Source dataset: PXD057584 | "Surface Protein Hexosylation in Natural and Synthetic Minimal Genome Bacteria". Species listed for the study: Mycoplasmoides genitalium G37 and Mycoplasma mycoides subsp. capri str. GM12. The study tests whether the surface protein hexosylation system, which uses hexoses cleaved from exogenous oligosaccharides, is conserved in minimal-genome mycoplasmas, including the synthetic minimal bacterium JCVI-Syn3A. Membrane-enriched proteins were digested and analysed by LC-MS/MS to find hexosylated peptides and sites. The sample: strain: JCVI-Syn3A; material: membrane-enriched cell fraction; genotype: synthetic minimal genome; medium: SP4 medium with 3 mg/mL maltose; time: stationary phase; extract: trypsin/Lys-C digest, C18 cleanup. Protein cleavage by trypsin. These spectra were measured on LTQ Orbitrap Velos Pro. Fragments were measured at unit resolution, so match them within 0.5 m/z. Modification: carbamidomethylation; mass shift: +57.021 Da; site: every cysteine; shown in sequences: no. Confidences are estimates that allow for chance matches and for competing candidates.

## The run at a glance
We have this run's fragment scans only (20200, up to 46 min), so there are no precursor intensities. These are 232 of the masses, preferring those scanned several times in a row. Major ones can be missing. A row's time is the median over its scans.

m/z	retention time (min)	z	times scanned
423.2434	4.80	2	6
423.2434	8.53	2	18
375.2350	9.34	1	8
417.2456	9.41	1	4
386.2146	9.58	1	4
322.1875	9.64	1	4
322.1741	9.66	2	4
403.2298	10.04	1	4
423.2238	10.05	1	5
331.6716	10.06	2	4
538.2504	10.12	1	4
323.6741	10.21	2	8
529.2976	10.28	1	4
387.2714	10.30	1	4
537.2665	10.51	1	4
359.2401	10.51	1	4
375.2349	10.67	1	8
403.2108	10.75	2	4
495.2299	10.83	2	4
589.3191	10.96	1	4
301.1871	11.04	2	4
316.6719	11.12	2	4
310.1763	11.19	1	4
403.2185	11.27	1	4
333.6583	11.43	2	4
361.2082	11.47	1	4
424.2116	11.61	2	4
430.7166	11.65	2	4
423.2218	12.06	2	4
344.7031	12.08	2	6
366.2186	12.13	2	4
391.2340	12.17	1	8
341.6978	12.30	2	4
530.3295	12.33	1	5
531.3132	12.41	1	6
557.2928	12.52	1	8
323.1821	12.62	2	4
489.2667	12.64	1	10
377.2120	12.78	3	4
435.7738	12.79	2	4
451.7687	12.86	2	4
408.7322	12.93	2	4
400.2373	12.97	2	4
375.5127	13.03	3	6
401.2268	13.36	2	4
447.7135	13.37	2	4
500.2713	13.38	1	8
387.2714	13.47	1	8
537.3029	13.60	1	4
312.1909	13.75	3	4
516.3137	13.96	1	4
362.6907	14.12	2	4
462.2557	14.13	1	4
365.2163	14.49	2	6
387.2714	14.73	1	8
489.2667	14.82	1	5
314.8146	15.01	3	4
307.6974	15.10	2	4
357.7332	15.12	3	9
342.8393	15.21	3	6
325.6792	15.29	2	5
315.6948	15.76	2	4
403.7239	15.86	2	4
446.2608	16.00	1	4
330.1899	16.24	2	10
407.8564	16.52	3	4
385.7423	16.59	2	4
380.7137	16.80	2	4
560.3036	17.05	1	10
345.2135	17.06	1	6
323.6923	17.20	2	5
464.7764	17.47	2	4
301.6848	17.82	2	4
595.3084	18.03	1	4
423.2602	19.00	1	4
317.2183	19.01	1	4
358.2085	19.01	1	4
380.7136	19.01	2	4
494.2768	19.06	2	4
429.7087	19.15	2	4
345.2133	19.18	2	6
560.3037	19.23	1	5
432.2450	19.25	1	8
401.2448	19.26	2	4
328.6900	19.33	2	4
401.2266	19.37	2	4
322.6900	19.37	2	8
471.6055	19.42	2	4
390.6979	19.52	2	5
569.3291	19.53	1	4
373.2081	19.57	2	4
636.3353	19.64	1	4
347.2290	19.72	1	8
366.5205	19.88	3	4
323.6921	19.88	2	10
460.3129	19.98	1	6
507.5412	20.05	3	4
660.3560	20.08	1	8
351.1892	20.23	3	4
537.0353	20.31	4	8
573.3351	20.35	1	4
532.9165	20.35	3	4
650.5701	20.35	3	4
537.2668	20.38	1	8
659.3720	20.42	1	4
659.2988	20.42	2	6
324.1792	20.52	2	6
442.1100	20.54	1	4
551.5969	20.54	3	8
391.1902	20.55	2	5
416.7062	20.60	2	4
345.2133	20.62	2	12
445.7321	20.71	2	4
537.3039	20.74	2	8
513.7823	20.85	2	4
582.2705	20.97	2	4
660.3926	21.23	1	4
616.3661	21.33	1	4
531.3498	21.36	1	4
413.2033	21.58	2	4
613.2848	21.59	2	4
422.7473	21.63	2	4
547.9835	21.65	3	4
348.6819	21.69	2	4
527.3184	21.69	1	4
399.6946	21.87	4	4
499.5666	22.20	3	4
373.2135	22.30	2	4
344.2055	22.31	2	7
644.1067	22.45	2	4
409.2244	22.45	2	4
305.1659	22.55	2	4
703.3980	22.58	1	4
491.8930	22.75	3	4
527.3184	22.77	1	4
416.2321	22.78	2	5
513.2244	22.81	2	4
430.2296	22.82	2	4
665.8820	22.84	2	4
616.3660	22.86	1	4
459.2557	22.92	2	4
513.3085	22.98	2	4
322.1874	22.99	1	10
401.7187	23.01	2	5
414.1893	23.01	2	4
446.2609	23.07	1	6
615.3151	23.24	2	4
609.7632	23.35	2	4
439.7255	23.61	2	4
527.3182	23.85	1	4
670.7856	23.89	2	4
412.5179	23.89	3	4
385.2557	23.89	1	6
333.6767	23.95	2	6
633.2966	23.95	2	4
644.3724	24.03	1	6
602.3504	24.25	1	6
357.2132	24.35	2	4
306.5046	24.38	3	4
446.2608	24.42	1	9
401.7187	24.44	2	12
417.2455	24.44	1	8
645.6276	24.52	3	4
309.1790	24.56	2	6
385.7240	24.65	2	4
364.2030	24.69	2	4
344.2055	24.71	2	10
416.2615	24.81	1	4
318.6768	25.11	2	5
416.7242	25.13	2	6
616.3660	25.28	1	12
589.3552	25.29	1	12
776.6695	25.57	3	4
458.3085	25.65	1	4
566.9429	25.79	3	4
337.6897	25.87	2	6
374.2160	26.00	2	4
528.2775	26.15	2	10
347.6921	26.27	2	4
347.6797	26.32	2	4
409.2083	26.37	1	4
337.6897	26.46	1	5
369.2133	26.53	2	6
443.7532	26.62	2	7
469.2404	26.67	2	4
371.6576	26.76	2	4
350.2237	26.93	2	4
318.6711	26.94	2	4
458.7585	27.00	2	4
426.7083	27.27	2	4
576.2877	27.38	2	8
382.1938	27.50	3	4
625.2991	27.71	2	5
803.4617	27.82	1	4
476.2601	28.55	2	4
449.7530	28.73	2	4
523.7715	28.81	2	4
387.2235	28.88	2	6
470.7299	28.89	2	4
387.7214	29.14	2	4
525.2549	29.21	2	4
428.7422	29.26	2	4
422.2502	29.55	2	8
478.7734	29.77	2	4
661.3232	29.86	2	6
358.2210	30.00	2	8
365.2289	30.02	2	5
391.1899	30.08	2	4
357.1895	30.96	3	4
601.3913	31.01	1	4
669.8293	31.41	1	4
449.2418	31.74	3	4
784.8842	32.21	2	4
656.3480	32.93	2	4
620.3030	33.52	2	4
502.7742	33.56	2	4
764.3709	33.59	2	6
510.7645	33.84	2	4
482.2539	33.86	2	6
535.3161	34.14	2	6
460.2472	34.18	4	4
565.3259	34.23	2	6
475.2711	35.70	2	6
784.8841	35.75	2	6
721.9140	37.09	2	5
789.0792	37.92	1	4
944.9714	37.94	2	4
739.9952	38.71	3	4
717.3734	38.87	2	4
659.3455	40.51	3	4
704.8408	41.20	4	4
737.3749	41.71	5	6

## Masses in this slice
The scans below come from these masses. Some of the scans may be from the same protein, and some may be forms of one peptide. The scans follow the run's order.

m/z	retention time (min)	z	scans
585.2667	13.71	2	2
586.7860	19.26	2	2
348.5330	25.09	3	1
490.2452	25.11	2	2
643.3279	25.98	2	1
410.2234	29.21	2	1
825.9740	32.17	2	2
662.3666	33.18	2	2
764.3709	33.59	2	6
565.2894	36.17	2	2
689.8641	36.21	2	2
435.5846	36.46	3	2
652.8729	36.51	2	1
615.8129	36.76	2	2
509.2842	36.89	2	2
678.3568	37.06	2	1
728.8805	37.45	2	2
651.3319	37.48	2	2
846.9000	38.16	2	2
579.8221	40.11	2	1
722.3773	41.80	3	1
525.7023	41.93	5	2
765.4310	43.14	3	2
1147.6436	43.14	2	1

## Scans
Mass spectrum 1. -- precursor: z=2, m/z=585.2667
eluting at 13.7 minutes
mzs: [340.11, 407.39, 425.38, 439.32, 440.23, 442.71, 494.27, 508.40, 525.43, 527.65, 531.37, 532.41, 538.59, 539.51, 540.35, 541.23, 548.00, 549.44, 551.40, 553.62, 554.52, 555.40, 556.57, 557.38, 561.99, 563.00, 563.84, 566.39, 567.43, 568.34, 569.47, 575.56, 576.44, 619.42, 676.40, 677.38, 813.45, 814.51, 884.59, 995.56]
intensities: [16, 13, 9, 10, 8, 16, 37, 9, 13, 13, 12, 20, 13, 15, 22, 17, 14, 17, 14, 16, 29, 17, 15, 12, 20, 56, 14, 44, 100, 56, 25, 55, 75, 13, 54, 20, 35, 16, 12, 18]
Best candidate: GPMAHGSGYHR
ID confidence: near certain, 99%
Fragment matches: 407.39 y7++, 494.27 b5, 508.40 y9++, 532.41 y4, 551.40 b6, 576.44 p-H2O++, 619.42 y5, 676.40 y6, 813.45 y7, 814.51 y7 M+1, 884.59 y8, 995.56 b10

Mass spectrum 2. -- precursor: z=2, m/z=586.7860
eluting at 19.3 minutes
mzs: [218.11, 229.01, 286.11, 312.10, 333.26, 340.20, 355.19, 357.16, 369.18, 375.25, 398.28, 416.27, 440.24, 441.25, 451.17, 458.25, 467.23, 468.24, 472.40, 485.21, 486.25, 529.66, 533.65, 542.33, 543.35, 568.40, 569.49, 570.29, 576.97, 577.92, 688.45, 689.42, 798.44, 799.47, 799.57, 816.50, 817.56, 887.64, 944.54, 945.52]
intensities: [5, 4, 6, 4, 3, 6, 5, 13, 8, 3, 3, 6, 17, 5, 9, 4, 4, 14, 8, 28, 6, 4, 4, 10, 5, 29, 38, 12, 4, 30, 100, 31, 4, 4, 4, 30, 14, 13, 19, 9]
Best candidate: NNGAQPTDTVR
ID confidence: near certain, 99%
Fragment matches: 229.01 b2, 286.11 b3, 340.20 b4-NH3, 357.16 b4, 375.25 y3, 467.23 b5-H2O, 468.24 b5-NH3, 472.40 y4-H2O, 485.21 b5, 486.25 b5 M+1, 577.92 p-H2O++, 688.45 y6, 689.42 y6 M+1, 816.50 y7, 817.56 y7 M+1, 887.64 y8, 944.54 y9, 945.52 y9 M+1

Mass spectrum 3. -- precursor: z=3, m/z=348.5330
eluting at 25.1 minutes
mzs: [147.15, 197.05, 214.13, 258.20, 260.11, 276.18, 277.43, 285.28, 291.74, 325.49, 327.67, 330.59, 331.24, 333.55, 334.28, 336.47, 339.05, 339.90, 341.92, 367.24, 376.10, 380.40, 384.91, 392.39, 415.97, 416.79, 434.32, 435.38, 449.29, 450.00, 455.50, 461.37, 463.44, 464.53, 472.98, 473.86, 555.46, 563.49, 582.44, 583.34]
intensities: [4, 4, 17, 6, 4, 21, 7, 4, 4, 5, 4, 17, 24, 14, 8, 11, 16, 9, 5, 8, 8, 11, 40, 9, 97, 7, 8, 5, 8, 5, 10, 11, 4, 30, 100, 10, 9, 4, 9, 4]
Best candidate: VNAVLRDEK
ID confidence: near certain, 99%
Fragment matches: 147.15 y1, 197.05 b2-NH3, 214.13 b2, 258.20 y2-H2O, 276.18 y2, 285.28 b3, 330.59 y5++, 380.40 y6++, 384.91 b7++, 415.97 y7++, 449.29 b8++, 472.98 y8++

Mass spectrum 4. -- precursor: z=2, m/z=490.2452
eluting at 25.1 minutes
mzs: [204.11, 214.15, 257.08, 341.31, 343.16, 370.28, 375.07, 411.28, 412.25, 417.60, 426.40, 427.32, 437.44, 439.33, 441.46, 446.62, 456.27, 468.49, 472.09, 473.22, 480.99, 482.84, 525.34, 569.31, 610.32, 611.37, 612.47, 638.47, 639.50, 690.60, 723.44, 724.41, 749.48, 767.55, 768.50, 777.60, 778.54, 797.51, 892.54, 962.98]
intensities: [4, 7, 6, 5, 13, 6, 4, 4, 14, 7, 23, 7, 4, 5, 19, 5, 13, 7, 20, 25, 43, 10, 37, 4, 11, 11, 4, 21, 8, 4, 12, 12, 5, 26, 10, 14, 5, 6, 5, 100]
Best candidate: GAQLNGEYK
ID confidence: near certain, 98%
Fragment matches: 257.08 b3, 370.28 b4, 426.40 y7++, 439.33 y3, 456.27 a5, 480.99 p-H2O++, 610.32 y5, 723.44 y6

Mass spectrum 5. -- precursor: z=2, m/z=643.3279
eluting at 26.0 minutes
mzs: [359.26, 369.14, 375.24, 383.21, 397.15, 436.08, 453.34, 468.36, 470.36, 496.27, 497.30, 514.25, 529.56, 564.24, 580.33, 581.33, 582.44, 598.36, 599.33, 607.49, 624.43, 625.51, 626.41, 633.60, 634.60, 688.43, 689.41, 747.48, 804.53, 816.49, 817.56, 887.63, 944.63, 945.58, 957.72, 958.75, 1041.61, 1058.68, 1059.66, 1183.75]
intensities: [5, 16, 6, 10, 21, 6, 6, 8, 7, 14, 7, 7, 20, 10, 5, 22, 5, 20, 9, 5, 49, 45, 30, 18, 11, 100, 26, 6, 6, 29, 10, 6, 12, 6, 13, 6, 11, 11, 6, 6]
Against scan 2, this peptide measures about 113.08 Da heavier. Shared peaks include that scan's y3, y6, y7, y8 and y9. Shifted by that mass: scan 2's b4 to 470.36 (b5 here), b5 to 598.36 (b6 here).
Best candidate: LNNGAQPTDTVR
ID confidence: near certain, 99%
Fragment matches: 375.24 y3, 453.34 b5-NH3, 470.36 b5, 580.33 b6-H2O, 581.33 b6-NH3, 582.44 b6-NH3 M+1, 598.36 b6, 599.33 b6 M+1, 688.43 y6, 689.41 y6 M+1, 816.49 y7, 817.56 y7 M+1, 887.63 y8, 944.63 y9, 945.58 y9 M+1, 1041.61 y10-NH3, 1058.68 y10, 1059.66 y10 M+1

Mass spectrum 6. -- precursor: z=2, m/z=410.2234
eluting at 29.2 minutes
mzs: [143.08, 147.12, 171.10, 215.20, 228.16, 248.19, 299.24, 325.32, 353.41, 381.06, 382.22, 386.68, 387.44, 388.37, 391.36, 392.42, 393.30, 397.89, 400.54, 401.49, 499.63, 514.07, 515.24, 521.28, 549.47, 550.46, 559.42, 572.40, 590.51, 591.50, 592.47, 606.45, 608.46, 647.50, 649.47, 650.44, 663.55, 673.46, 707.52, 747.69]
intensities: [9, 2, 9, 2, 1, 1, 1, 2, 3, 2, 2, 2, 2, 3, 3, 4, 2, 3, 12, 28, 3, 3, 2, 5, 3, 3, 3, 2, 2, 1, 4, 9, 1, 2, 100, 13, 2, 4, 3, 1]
Best candidate: GIGACLTK
ID confidence: near certain, 98%
Fragment matches: 143.08 a2, 171.10 b2, 299.24 b4, 401.49 p-H2O++, 521.28 y4, 572.40 b6, 592.47 y5, 649.47 y6, 650.44 y6 M+1, 673.46 b7

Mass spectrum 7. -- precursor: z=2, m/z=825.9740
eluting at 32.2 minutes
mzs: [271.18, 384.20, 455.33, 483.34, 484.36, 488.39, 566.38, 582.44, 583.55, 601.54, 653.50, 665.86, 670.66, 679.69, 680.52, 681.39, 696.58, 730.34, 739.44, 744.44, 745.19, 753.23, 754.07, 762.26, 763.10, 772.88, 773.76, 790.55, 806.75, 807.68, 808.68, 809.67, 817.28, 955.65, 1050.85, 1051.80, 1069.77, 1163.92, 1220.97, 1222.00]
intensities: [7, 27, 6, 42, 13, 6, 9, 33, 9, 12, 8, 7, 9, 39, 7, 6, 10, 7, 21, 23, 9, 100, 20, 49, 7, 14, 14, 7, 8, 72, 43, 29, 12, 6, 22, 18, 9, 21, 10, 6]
Best candidate: RVNLVNKPELGHFK
ID confidence: near certain, 99%
Fragment matches: 455.33 a4, 483.34 b4, 484.36 b4 M+1, 488.39 y4, 582.44 b5, 601.54 y5, 679.69 b12++ or b6-NH3, 696.58 b6, 730.34 y6, 753.23 b13++, 806.75 b7-H2O, 807.68 b7-NH3, 808.68 b7-NH3 M+1, 817.28 p-H2O++, 955.65 y8, 1050.85 b9, 1051.80 b9 M+1, 1069.77 y9, 1163.92 b10, 1220.97 b11, 1222.00 b11 M+1

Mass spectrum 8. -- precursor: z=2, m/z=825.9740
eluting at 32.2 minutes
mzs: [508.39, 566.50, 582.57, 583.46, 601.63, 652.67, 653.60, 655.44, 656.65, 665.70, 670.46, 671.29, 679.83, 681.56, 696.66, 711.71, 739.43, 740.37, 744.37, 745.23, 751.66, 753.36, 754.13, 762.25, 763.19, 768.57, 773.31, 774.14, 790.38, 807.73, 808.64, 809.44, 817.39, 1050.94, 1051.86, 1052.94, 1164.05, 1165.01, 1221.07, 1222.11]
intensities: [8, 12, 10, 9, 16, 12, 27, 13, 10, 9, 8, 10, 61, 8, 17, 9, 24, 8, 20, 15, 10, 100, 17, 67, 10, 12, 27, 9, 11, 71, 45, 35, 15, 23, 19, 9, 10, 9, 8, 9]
The same precursor as scan 7 and at about the same time. The peaks in common include scan 7's b5, b6, b9, b10, b11, b13++ and y5.
Best candidate: RVNLVNKPELGHFK
ID confidence: very likely, 90%
Fragment matches: 582.57 b5, 601.63 y5, 679.83 b12++, 696.66 b6, 753.36 b13++, 807.73 b7-NH3, 808.64 b7-NH3 M+1, 817.39 p-H2O++, 1050.94 b9, 1051.86 b9 M+1, 1164.05 b10, 1165.01 b10 M+1, 1221.07 b11

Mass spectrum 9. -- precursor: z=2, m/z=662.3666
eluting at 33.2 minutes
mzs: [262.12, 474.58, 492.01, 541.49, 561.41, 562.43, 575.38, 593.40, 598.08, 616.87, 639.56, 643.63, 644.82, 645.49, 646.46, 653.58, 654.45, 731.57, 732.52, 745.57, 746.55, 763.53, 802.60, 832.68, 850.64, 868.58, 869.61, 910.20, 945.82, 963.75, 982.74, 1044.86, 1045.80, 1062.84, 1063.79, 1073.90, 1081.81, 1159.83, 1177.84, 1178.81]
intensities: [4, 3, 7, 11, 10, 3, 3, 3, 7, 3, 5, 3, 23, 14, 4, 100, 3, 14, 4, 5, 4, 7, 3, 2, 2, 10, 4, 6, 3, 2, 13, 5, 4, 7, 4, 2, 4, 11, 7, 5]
Best candidate: ELVNHAVSLVDK
ID confidence: near certain, 99%
Fragment matches: 262.12 y2, 474.58 y4, 492.01 y9++, 541.49 y10++, 561.41 y5, 562.43 y5 M+1, 575.38 b5-H2O, 593.40 b5, 598.08 y11++, 643.63 y6-NH3, 653.58 p-H2O++, 731.57 y7, 732.52 y7 M+1, 745.57 b7-H2O, 763.53 b7, 832.68 b8-H2O, 868.58 y8, 869.61 y8 M+1, 945.82 b9-H2O, 963.75 b9, 982.74 y9, 1044.86 b10-H2O, 1062.84 b10, 1081.81 y10, 1159.83 b11-H2O

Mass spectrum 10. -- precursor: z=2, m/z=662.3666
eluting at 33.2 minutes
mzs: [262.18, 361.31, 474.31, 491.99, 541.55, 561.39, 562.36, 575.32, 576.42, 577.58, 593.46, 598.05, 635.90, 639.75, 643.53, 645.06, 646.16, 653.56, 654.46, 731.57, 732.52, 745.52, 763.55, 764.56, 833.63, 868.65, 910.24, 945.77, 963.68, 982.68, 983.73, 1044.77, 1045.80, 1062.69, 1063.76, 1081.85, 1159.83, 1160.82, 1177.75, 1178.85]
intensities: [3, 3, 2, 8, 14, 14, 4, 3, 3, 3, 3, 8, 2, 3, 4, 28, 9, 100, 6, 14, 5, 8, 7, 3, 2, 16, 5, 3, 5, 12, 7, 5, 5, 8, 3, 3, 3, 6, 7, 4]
Same precursor as scan 9 and at about the same time. Recurring here: scan 9's y5, y7, y8, y9, y9++, y10, y10++ and y11++.
Best candidate: ELVNHAVSLVDK
ID confidence: near certain, 99%
Fragment matches: 262.18 y2, 361.31 y3, 474.31 y4, 491.99 y9++, 541.55 y10++, 561.39 y5, 562.36 y5 M+1, 575.32 b5-H2O, 593.46 b5, 598.05 y11++, 643.53 y6-NH3, 653.56 p-H2O++, 731.57 y7, 732.52 y7 M+1, 745.52 b7-H2O, 763.55 b7, 764.56 b7 M+1, 833.63 b8-NH3, 868.65 y8, 945.77 b9-H2O, 963.68 b9, 982.68 y9, 983.73 y9 M+1, 1044.77 b10-H2O, 1062.69 b10, 1081.85 y10, 1159.83 b11-H2O, 1160.82 b11-NH3

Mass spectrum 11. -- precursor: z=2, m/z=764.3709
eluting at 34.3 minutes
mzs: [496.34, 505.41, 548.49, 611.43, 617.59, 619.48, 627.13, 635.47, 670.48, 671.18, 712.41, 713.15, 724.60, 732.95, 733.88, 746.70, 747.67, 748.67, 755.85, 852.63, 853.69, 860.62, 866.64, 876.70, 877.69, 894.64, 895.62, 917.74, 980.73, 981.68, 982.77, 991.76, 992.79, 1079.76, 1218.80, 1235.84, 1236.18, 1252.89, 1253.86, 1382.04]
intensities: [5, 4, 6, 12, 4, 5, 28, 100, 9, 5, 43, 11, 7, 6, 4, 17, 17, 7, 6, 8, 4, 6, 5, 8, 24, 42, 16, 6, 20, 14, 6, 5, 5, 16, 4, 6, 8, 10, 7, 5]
Best candidate: STLM[Oxidation]VGAQLN[Deamidated]GEYK
ID confidence: near certain, 98%
Fragment matches: 496.34 y4, 548.49 b5, 611.43 y5, 670.48 y12++, 724.60 y6, 852.63 y7, 853.69 y7 M+1, 917.74 b9, 980.73 y9, 981.68 y9 M+1, 1079.76 y10, 1218.80 b12

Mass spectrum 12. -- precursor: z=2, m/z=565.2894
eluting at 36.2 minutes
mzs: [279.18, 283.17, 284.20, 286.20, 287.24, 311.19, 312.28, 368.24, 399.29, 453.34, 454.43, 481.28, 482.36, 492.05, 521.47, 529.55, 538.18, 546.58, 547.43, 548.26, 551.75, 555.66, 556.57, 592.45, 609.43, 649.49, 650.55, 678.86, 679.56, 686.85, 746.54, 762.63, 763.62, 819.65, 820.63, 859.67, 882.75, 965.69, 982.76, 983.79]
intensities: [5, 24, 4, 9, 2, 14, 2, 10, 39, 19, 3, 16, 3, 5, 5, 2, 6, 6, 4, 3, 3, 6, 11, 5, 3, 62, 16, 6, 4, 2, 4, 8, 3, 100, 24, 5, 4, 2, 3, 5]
Relative to scan 6, the neutral mass is about 310.13 Da heavier. The peaks in common include that scan's y4, y5 and y6. Moved by the same mass: scan 6's b2 to 481.28 (b4 here), b4 to 609.43 (b6 here), b6 to 882.75 (b8 here), b7 to 983.79 (b9 here).
Best candidate: FYGIGACLTK
ID confidence: near certain, 99%
Fragment matches: 283.17 a2, 311.19 b2, 368.24 b3, 453.34 a4, 481.28 b4, 482.36 b4 M+1, 492.05 y9++, 521.47 y4, 556.57 p-H2O++, 592.45 y5, 609.43 b6, 649.49 y6, 650.55 y6 M+1, 762.63 y7, 763.62 y7 M+1, 819.65 y8, 820.63 y8 M+1, 882.75 b8, 982.76 y9, 983.79 b9

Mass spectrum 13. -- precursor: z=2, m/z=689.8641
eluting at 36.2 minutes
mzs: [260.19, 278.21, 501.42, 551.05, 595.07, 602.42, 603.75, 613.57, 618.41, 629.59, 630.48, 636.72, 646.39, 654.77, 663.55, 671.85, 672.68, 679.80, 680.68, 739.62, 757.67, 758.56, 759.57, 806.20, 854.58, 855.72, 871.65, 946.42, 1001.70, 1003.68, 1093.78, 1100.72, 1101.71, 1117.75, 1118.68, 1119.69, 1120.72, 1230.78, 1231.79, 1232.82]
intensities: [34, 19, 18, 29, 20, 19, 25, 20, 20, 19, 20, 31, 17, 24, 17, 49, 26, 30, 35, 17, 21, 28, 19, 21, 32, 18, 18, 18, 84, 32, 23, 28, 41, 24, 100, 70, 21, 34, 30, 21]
Best candidate: ATLDSQNEFILK
ID confidence: very likely, 90%
Fragment matches: 260.19 y2, 595.07 y10-H2O++, 654.77 y11++, 680.68 p-H2O++, 1093.78 y9, 1101.71 b10-H2O

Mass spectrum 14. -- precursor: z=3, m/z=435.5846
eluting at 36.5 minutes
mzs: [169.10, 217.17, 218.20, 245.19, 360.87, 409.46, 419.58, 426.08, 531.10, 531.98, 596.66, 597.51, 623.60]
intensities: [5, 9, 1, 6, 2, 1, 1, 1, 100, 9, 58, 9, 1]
Best candidate: IMGRPILDYVK
ID confidence: likely, 75%
Fragment matches: 217.17 a2, 245.19 b2, 531.10 y9++, 596.66 y10++

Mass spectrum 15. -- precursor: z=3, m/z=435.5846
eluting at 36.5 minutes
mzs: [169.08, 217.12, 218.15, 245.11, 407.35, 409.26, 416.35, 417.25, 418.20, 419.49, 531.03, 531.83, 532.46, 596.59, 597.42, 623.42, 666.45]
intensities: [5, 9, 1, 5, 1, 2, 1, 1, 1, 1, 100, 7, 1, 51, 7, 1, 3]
Best candidate: IMGRPILDYVK
ID confidence: likely, 75%
Fragment matches: 217.12 a2, 245.11 b2, 531.03 y9++, 596.59 y10++

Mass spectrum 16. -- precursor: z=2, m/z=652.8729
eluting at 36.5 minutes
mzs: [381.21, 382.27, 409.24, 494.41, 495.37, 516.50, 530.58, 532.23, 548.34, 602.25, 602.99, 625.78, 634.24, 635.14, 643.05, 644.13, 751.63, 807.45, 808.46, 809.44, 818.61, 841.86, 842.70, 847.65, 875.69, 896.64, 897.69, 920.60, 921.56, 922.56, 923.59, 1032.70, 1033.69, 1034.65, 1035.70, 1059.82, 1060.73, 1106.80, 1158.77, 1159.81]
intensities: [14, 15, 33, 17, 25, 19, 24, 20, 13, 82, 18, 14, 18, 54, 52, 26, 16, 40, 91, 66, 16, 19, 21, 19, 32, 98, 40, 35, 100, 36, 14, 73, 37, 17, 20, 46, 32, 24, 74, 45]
Best candidate: IMGRPILDYVK
ID confidence: near certain, 98%
Fragment matches: 409.24 y3, 530.58 b9++, 847.65 y7, 896.64 b8, 897.69 b8 M+1, 1059.82 b9, 1060.73 y9, 1158.77 b10, 1159.81 b10 M+1

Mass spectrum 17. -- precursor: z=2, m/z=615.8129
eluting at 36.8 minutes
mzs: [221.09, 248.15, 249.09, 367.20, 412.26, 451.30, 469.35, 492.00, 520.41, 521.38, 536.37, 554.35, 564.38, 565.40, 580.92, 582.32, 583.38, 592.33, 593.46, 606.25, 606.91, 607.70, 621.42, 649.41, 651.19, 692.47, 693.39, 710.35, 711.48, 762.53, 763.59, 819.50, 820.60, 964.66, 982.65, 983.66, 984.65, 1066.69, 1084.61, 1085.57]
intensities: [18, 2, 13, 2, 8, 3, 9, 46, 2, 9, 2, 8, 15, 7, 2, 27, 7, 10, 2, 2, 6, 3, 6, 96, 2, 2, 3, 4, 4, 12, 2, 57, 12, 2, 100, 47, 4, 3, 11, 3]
Against scan 12, this peptide measures about 101.05 Da heavier. Shared peaks include scan 12's y4, y5, y6, y7, y8, y9 and y9++. Shifted by that mass: that scan's b2 to 412.26 (b3 here), b3 to 469.35 (b4 here), b4 to 582.32 (b5 here), b6 to 710.35 (b7 here), b9 to 1084.61 (b10 here).
Best candidate: TFYGIGACLTK
ID confidence: near certain, 99%
Fragment matches: 221.09 a2, 248.15 y2, 249.09 b2, 412.26 b3, 451.30 b4-H2O, 469.35 b4, 492.00 y9++, 521.38 y4, 554.35 a5, 564.38 b5-H2O, 582.32 b5, 583.38 b5 M+1, 592.33 y5, 593.46 y5 M+1, 606.91 p-H2O++, 621.42 b6-H2O, 649.41 y6, 692.47 b7-H2O, 693.39 b7-NH3, 710.35 b7, 762.53 y7, 763.59 y7 M+1, 819.50 y8, 820.60 y8 M+1, 964.66 y9-H2O, 982.65 y9, 983.66 y9 M+1, 1066.69 b10-H2O, 1084.61 b10, 1085.57 b10 M+1

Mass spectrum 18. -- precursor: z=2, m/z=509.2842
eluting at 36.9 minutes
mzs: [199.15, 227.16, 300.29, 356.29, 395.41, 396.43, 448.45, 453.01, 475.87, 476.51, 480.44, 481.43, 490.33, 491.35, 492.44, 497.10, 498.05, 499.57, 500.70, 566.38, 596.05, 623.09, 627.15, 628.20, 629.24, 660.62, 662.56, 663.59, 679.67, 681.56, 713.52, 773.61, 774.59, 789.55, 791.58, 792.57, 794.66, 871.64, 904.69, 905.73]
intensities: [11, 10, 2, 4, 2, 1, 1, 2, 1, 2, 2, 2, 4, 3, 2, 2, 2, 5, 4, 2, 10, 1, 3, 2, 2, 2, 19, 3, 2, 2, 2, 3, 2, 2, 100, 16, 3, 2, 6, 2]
Best candidate: IIEWDLTK
ID confidence: very likely, 85%
Fragment matches: 199.15 a2, 227.16 b2, 356.29 b3, 453.01 y7++, 476.51 y4, 662.56 y5, 663.59 y5 M+1, 773.61 y6-H2O, 791.58 y6, 792.57 y6 M+1, 904.69 y7, 905.73 y7 M+1

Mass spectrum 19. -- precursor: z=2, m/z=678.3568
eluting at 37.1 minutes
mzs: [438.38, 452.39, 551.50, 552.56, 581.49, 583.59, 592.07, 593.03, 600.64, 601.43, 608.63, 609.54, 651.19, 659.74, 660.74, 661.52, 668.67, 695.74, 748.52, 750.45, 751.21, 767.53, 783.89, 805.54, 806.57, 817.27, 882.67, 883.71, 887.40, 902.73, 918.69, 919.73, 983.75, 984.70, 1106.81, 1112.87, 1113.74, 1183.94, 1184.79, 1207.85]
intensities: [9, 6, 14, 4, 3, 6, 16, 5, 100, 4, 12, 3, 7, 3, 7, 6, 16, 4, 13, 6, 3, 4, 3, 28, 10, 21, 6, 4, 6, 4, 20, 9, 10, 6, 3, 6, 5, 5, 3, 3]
Best candidate: GVPAIIGSNGWER
ID confidence: likely, 80%
Fragment matches: 438.38 b5, 551.50 b6, 552.56 b6 M+1, 600.64 y11++, 608.63 b7, 609.54 b7 M+1, 695.74 b8, 748.52 y6, 805.54 y7, 806.57 y7 M+1, 918.69 y8, 919.73 y8 M+1

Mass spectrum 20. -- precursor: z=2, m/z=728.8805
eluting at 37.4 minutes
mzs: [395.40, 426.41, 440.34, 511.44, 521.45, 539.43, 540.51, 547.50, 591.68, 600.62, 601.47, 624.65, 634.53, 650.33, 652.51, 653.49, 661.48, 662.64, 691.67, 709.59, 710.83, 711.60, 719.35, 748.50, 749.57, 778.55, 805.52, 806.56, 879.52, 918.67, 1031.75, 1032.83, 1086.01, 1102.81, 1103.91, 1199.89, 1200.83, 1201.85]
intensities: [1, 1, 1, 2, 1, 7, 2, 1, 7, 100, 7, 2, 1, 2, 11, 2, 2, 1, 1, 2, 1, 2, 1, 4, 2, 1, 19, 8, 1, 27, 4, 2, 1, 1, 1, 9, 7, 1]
Best candidate: TGVPAIIGSNGWER
ID confidence: near certain, 99%
Fragment matches: 539.43 b6, 540.51 b6 M+1, 591.68 y11-H2O++, 600.62 y11++, 652.51 b7, 653.49 b7 M+1, 661.48 y5, 662.64 y5 M+1, 709.59 b8, 748.50 y6, 749.57 y6 M+1, 805.52 y7, 806.56 y7 M+1, 918.67 y8, 1031.75 y9, 1032.83 y9 M+1, 1199.89 y11, 1200.83 y11 M+1

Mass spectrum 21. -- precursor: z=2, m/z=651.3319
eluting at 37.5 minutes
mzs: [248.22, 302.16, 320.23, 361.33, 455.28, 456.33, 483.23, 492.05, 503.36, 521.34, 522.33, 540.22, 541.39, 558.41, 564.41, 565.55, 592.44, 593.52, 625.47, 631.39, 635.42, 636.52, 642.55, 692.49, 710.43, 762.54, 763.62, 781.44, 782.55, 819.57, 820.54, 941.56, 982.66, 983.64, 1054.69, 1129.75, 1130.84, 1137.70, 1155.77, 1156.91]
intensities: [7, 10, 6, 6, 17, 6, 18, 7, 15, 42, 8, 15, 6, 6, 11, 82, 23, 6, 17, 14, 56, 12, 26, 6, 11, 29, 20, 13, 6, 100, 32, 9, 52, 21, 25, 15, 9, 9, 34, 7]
Relative to scan 17, this peptide measures about 71.04 Da heavier. Recurring here: that scan's y2, y4, y5, y7, y8, y9 and y9++. Moved by the same mass: scan 17's b2 to 320.23 (b3 here), b3 to 483.23 (b4 here), b4 to 540.22 (b5 here), b7 to 781.44 (b8 here), b10 to 1155.77 (b11 here).
Best candidate: ATFYGIGACLTK
ID confidence: near certain, 99%
Fragment matches: 248.22 y2, 302.16 b3-H2O, 320.23 b3, 361.33 y3, 455.28 a4, 483.23 b4, 492.05 y9++, 503.36 y4-H2O, 521.34 y4, 540.22 b5, 541.39 b5 M+1, 565.55 y10++, 592.44 y5, 593.52 y5 M+1, 625.47 a6, 631.39 y6-H2O, 635.42 b6-H2O, 636.52 b6-H2O M+1, 642.55 p-H2O++, 692.49 b7-H2O, 710.43 b7, 762.54 y7, 781.44 b8, 782.55 b8 M+1, 819.57 y8, 820.54 y8 M+1, 941.56 b9, 982.66 y9, 983.64 y9 M+1, 1054.69 b10, 1129.75 y10, 1130.84 y10 M+1, 1137.70 b11-H2O, 1155.77 b11, 1156.91 b11 M+1

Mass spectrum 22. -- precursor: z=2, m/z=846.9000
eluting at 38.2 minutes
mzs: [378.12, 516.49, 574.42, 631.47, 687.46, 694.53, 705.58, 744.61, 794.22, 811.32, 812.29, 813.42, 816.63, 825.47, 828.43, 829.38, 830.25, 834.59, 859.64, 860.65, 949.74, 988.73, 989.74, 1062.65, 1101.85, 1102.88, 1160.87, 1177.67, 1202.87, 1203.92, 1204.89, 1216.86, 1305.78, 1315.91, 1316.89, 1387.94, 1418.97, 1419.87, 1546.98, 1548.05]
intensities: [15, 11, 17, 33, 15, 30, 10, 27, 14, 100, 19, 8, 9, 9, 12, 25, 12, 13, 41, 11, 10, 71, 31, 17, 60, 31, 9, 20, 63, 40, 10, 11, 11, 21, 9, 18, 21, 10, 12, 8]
Best candidate: CGCLTLEDLDQIQK
ID confidence: near certain, 99%
Fragment matches: 378.12 b3, 516.49 y4, 574.42 b5-H2O, 631.47 y5, 687.46 b6-H2O, 705.58 b6, 744.61 y6, 816.63 b7-H2O, 834.59 b7, 859.64 y7, 860.65 y7 M+1, 949.74 b8, 988.73 y8, 989.74 y8 M+1, 1062.65 b9, 1101.85 y9, 1102.88 y9 M+1, 1177.67 b10, 1202.87 y10, 1203.92 y10 M+1, 1305.78 b11, 1315.91 y11, 1316.89 y11 M+1, 1418.97 b12, 1419.87 b12 M+1, 1546.98 b13, 1548.05 b13 M+1

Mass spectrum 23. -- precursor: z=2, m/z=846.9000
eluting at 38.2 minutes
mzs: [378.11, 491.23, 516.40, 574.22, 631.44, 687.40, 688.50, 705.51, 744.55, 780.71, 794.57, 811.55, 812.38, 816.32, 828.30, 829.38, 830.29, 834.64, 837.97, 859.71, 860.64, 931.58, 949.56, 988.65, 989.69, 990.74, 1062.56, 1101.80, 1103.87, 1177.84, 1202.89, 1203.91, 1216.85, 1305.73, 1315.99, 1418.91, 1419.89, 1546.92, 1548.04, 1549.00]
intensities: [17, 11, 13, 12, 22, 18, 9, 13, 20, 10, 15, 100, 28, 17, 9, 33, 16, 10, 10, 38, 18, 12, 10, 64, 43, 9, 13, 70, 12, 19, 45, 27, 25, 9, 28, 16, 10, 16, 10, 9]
The same precursor as scan 22 and at about the same time. Recurring here: that scan's y4, y5, y6, y7, y8, y9, y10 and y11.
Best candidate: CGCLTLEDLDQIQK
ID confidence: near certain, 99%
Fragment matches: 378.11 b3, 491.23 b4, 516.40 y4, 574.22 b5-H2O, 631.44 y5, 687.40 b6-H2O, 688.50 b6-H2O M+1, 705.51 b6, 744.55 y6, 834.64 b7, 837.97 p-H2O++, 859.71 y7, 860.64 y7 M+1, 931.58 b8-H2O, 949.56 b8, 988.65 y8, 989.69 y8 M+1, 1062.56 b9, 1101.80 y9, 1177.84 b10, 1202.89 y10, 1203.91 y10 M+1, 1305.73 b11, 1315.99 y11, 1418.91 b12, 1419.89 b12 M+1, 1546.92 b13, 1548.04 b13 M+1

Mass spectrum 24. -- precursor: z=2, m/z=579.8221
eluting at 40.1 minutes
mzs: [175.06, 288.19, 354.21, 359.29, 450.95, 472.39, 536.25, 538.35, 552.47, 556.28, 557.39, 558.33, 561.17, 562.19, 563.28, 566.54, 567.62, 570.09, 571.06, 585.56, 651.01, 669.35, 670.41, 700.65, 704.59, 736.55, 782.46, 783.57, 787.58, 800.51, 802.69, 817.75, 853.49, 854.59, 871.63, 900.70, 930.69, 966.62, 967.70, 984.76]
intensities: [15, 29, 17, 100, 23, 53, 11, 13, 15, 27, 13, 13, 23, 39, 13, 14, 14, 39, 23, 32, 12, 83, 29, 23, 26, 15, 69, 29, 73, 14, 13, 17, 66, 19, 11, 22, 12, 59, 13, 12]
Best candidate: EEISDLLAIR
ID confidence: near certain, 99%
Fragment matches: 175.06 y1, 288.19 y2, 354.21 b3-H2O, 359.29 y3, 450.95 y8++, 472.39 y4, 556.28 b5-H2O, 557.39 b5-H2O M+1, 585.56 y5, 669.35 b6-H2O, 670.41 b6-H2O M+1, 700.65 y6, 782.46 b7-H2O, 783.57 b7-H2O M+1, 787.58 y7, 800.51 b7, 853.49 b8-H2O, 854.59 b8-H2O M+1, 871.63 b8, 900.70 y8, 966.62 b9-H2O, 967.70 b9-H2O M+1, 984.76 b9

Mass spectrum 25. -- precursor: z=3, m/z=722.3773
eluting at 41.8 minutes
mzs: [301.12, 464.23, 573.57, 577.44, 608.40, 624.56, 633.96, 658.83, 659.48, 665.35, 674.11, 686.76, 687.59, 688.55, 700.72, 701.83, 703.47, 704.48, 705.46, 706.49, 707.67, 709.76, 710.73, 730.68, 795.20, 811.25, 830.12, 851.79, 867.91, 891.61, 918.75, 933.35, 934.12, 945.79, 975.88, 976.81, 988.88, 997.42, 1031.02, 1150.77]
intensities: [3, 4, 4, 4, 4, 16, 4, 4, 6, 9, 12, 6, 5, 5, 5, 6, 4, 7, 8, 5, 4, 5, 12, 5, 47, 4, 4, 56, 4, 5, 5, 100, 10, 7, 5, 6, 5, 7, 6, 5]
Best candidate: N[Deamidated]GQYIELVGTFNPLKDEVK
ID confidence: likely, 70%
Close rivals: NGQ[Deamidated]YIELVGTFNPLKDEVK - long shot, 15%
These differ only in where the modification sits.
Fragment matches (best match): 464.23 b4, 577.44 b5, 624.56 y11++, 665.35 y17+++ or y12-H2O++, 674.11 y12++, 688.55 b6-H2O, 730.68 y13++, 795.20 y14++, 851.79 y15++, 918.75 b8, 933.35 y16++, 975.88 b9, 997.42 y17++

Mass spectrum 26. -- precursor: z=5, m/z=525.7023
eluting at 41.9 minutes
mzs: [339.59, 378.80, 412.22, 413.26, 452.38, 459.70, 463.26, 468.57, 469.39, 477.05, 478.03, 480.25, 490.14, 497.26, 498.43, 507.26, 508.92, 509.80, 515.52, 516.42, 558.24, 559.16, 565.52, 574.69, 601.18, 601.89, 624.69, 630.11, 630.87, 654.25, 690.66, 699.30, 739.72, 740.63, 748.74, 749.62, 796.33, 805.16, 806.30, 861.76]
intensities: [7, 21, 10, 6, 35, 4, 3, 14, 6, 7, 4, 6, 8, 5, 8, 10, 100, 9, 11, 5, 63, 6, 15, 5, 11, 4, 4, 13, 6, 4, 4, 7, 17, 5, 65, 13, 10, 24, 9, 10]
Best candidate: unknown

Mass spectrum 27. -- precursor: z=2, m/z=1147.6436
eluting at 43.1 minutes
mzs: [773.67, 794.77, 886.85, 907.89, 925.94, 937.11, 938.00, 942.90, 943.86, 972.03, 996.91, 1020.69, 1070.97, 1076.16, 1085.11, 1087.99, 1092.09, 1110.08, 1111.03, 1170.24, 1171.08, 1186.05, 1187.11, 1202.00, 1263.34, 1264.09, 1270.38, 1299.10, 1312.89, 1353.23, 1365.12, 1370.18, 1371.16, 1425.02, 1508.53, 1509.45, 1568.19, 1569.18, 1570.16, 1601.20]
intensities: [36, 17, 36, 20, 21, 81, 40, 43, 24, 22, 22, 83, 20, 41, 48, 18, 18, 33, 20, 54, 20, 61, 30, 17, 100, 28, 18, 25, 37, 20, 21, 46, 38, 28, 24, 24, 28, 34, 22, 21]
Best candidate: TIQNLEIIAIDQPNNIMLIK
ID confidence: very likely, 90%
Fragment matches: 794.77 b7-H2O, 907.89 b8-H2O, 925.94 b8, 942.90 y8, 943.86 y8 M+1, 996.91 b9, 1070.97 y9, 1092.09 b10-H2O, 1110.08 b10, 1111.03 b10 M+1, 1186.05 y10, 1187.11 y10 M+1, 1299.10 y11, 1353.23 b12, 1370.18 y12, 1371.16 y12 M+1

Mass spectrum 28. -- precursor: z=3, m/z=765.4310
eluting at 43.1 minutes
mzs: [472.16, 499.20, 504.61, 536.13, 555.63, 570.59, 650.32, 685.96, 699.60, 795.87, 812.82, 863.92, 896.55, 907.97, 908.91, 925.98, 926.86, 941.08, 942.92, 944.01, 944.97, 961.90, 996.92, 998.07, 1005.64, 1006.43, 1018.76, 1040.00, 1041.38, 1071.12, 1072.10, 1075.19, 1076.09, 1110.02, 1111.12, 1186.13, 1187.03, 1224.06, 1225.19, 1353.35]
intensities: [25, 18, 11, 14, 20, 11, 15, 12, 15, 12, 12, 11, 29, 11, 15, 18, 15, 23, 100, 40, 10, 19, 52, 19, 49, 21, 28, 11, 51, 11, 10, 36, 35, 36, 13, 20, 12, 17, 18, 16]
Same neutral mass as scan 27, in a different charge state and at about the same time. Shared peaks include scan 27's b8, b9, b10, y8 and y10.
Best candidate: TIQNLEIIAIDQPNNIMLIK
ID confidence: very likely, 90%
Fragment matches: 472.16 y8++, 504.61 y4, 536.13 y9++, 555.63 b10++, 570.59 b5, 650.32 y11++, 699.60 b6, 812.82 b7, 907.97 b8-H2O, 908.91 b8-NH3, 925.98 b8, 942.92 y8, 944.01 y8 M+1, 961.90 b17++, 996.92 b9, 998.07 b9 M+1, 1110.02 b10, 1111.12 b10 M+1, 1186.13 y10, 1187.03 y10 M+1

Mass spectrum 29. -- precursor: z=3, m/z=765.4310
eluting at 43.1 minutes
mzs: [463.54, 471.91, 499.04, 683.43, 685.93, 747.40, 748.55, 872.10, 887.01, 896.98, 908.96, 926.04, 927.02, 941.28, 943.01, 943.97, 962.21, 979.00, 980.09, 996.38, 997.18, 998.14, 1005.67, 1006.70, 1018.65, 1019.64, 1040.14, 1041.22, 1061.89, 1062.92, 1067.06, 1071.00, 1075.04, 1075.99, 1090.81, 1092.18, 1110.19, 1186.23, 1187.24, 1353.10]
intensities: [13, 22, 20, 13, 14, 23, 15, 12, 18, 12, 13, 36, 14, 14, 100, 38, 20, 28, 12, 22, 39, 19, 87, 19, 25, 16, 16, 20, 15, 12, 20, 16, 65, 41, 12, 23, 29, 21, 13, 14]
Same neutral mass as scan 27, in a different charge state and at about the same time. Recurring here: that scan's b12, y8 and y9.
Best candidate: TIQNLEIIAIDQPNNIMLIK
ID confidence: toss-up, 60%
Fragment matches: 943.01 y8, 943.97 y8 M+1, 979.00 b9-H2O, 980.09 b9-H2O M+1, 1071.00 y9, 1075.04 b19++, 1353.10 b12

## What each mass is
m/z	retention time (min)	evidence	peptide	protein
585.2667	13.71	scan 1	GPMAHGSGYHR	rplC
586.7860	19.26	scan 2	NNGAQPTDTVR	rpsP
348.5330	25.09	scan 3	VNAVLRDEK	ldh
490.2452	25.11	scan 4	GAQLNGEYK	ldh
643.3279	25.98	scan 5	LNNGAQPTDTVR	rpsP
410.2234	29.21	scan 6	GIGACLTK	ldh
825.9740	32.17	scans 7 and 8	RVNLVNKPELGHFK	rplC
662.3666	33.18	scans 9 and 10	ELVNHAVSLVDK	rpsT
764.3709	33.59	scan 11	STLM[Oxidation]VGAQLN[Deamidated]GEYK	ldh
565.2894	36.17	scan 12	FYGIGACLTK	ldh
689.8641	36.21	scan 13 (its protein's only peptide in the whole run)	ATLDSQNEFILK	Uncharacterized protein (A0AAE2EHT0) (rests on one peptide)
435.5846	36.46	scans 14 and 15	IMGRPILDYVK (uncertain)	ldh, if the peptide is right
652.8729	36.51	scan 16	IMGRPILDYVK	ldh
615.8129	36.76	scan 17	TFYGIGACLTK	ldh
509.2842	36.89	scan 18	IIEWDLTK	ldh
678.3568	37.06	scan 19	GVPAIIGSNGWER (uncertain)	ldh, if the peptide is right
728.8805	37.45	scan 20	TGVPAIIGSNGWER	ldh
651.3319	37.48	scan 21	ATFYGIGACLTK	ldh
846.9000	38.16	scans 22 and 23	CGCLTLEDLDQIQK	ldh
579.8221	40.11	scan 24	EEISDLLAIR	Penta-phosphate guanosine-3'-pyrophosphohydrolase (A0AAE2EJA7)
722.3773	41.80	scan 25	N[Deamidated]GQYIELVGTFNPLKDEVK (site uncertain)	rpsP
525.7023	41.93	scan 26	unknown	-
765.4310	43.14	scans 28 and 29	TIQNLEIIAIDQPNNIMLIK	rplC
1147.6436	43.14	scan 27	TIQNLEIIAIDQPNNIMLIK	rplC

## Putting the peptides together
- Scans 1, 7, 8, 27 and 28: 3 peptides of Large ribosomal subunit protein uL3 (rplC, Q6MSM6, Mycoplasma mycoides). These scans cover residues 56-69, 129-139 and 167-186 of its 223 residues. Scan 29 may belong here too.
- Scans 2, 5 and 25: 3 peptides of Small ribosomal subunit protein bS16 (rpsP, P62233, Mycoplasma mycoides). These scans cover residues 29-47 and 57-68 of its 108 residues.
- Scans 3, 4, 6, 11, 12, 16, 17, 18, 20, 21, 22 and 23: 11 peptides of L-lactate dehydrogenase (ldh, P62054, Mycoplasma mycoides). These scans cover residues 192-216, 231-242, 244-266 and 272-293 of its 318 residues. Scans 14, 15 and 19 may belong here too.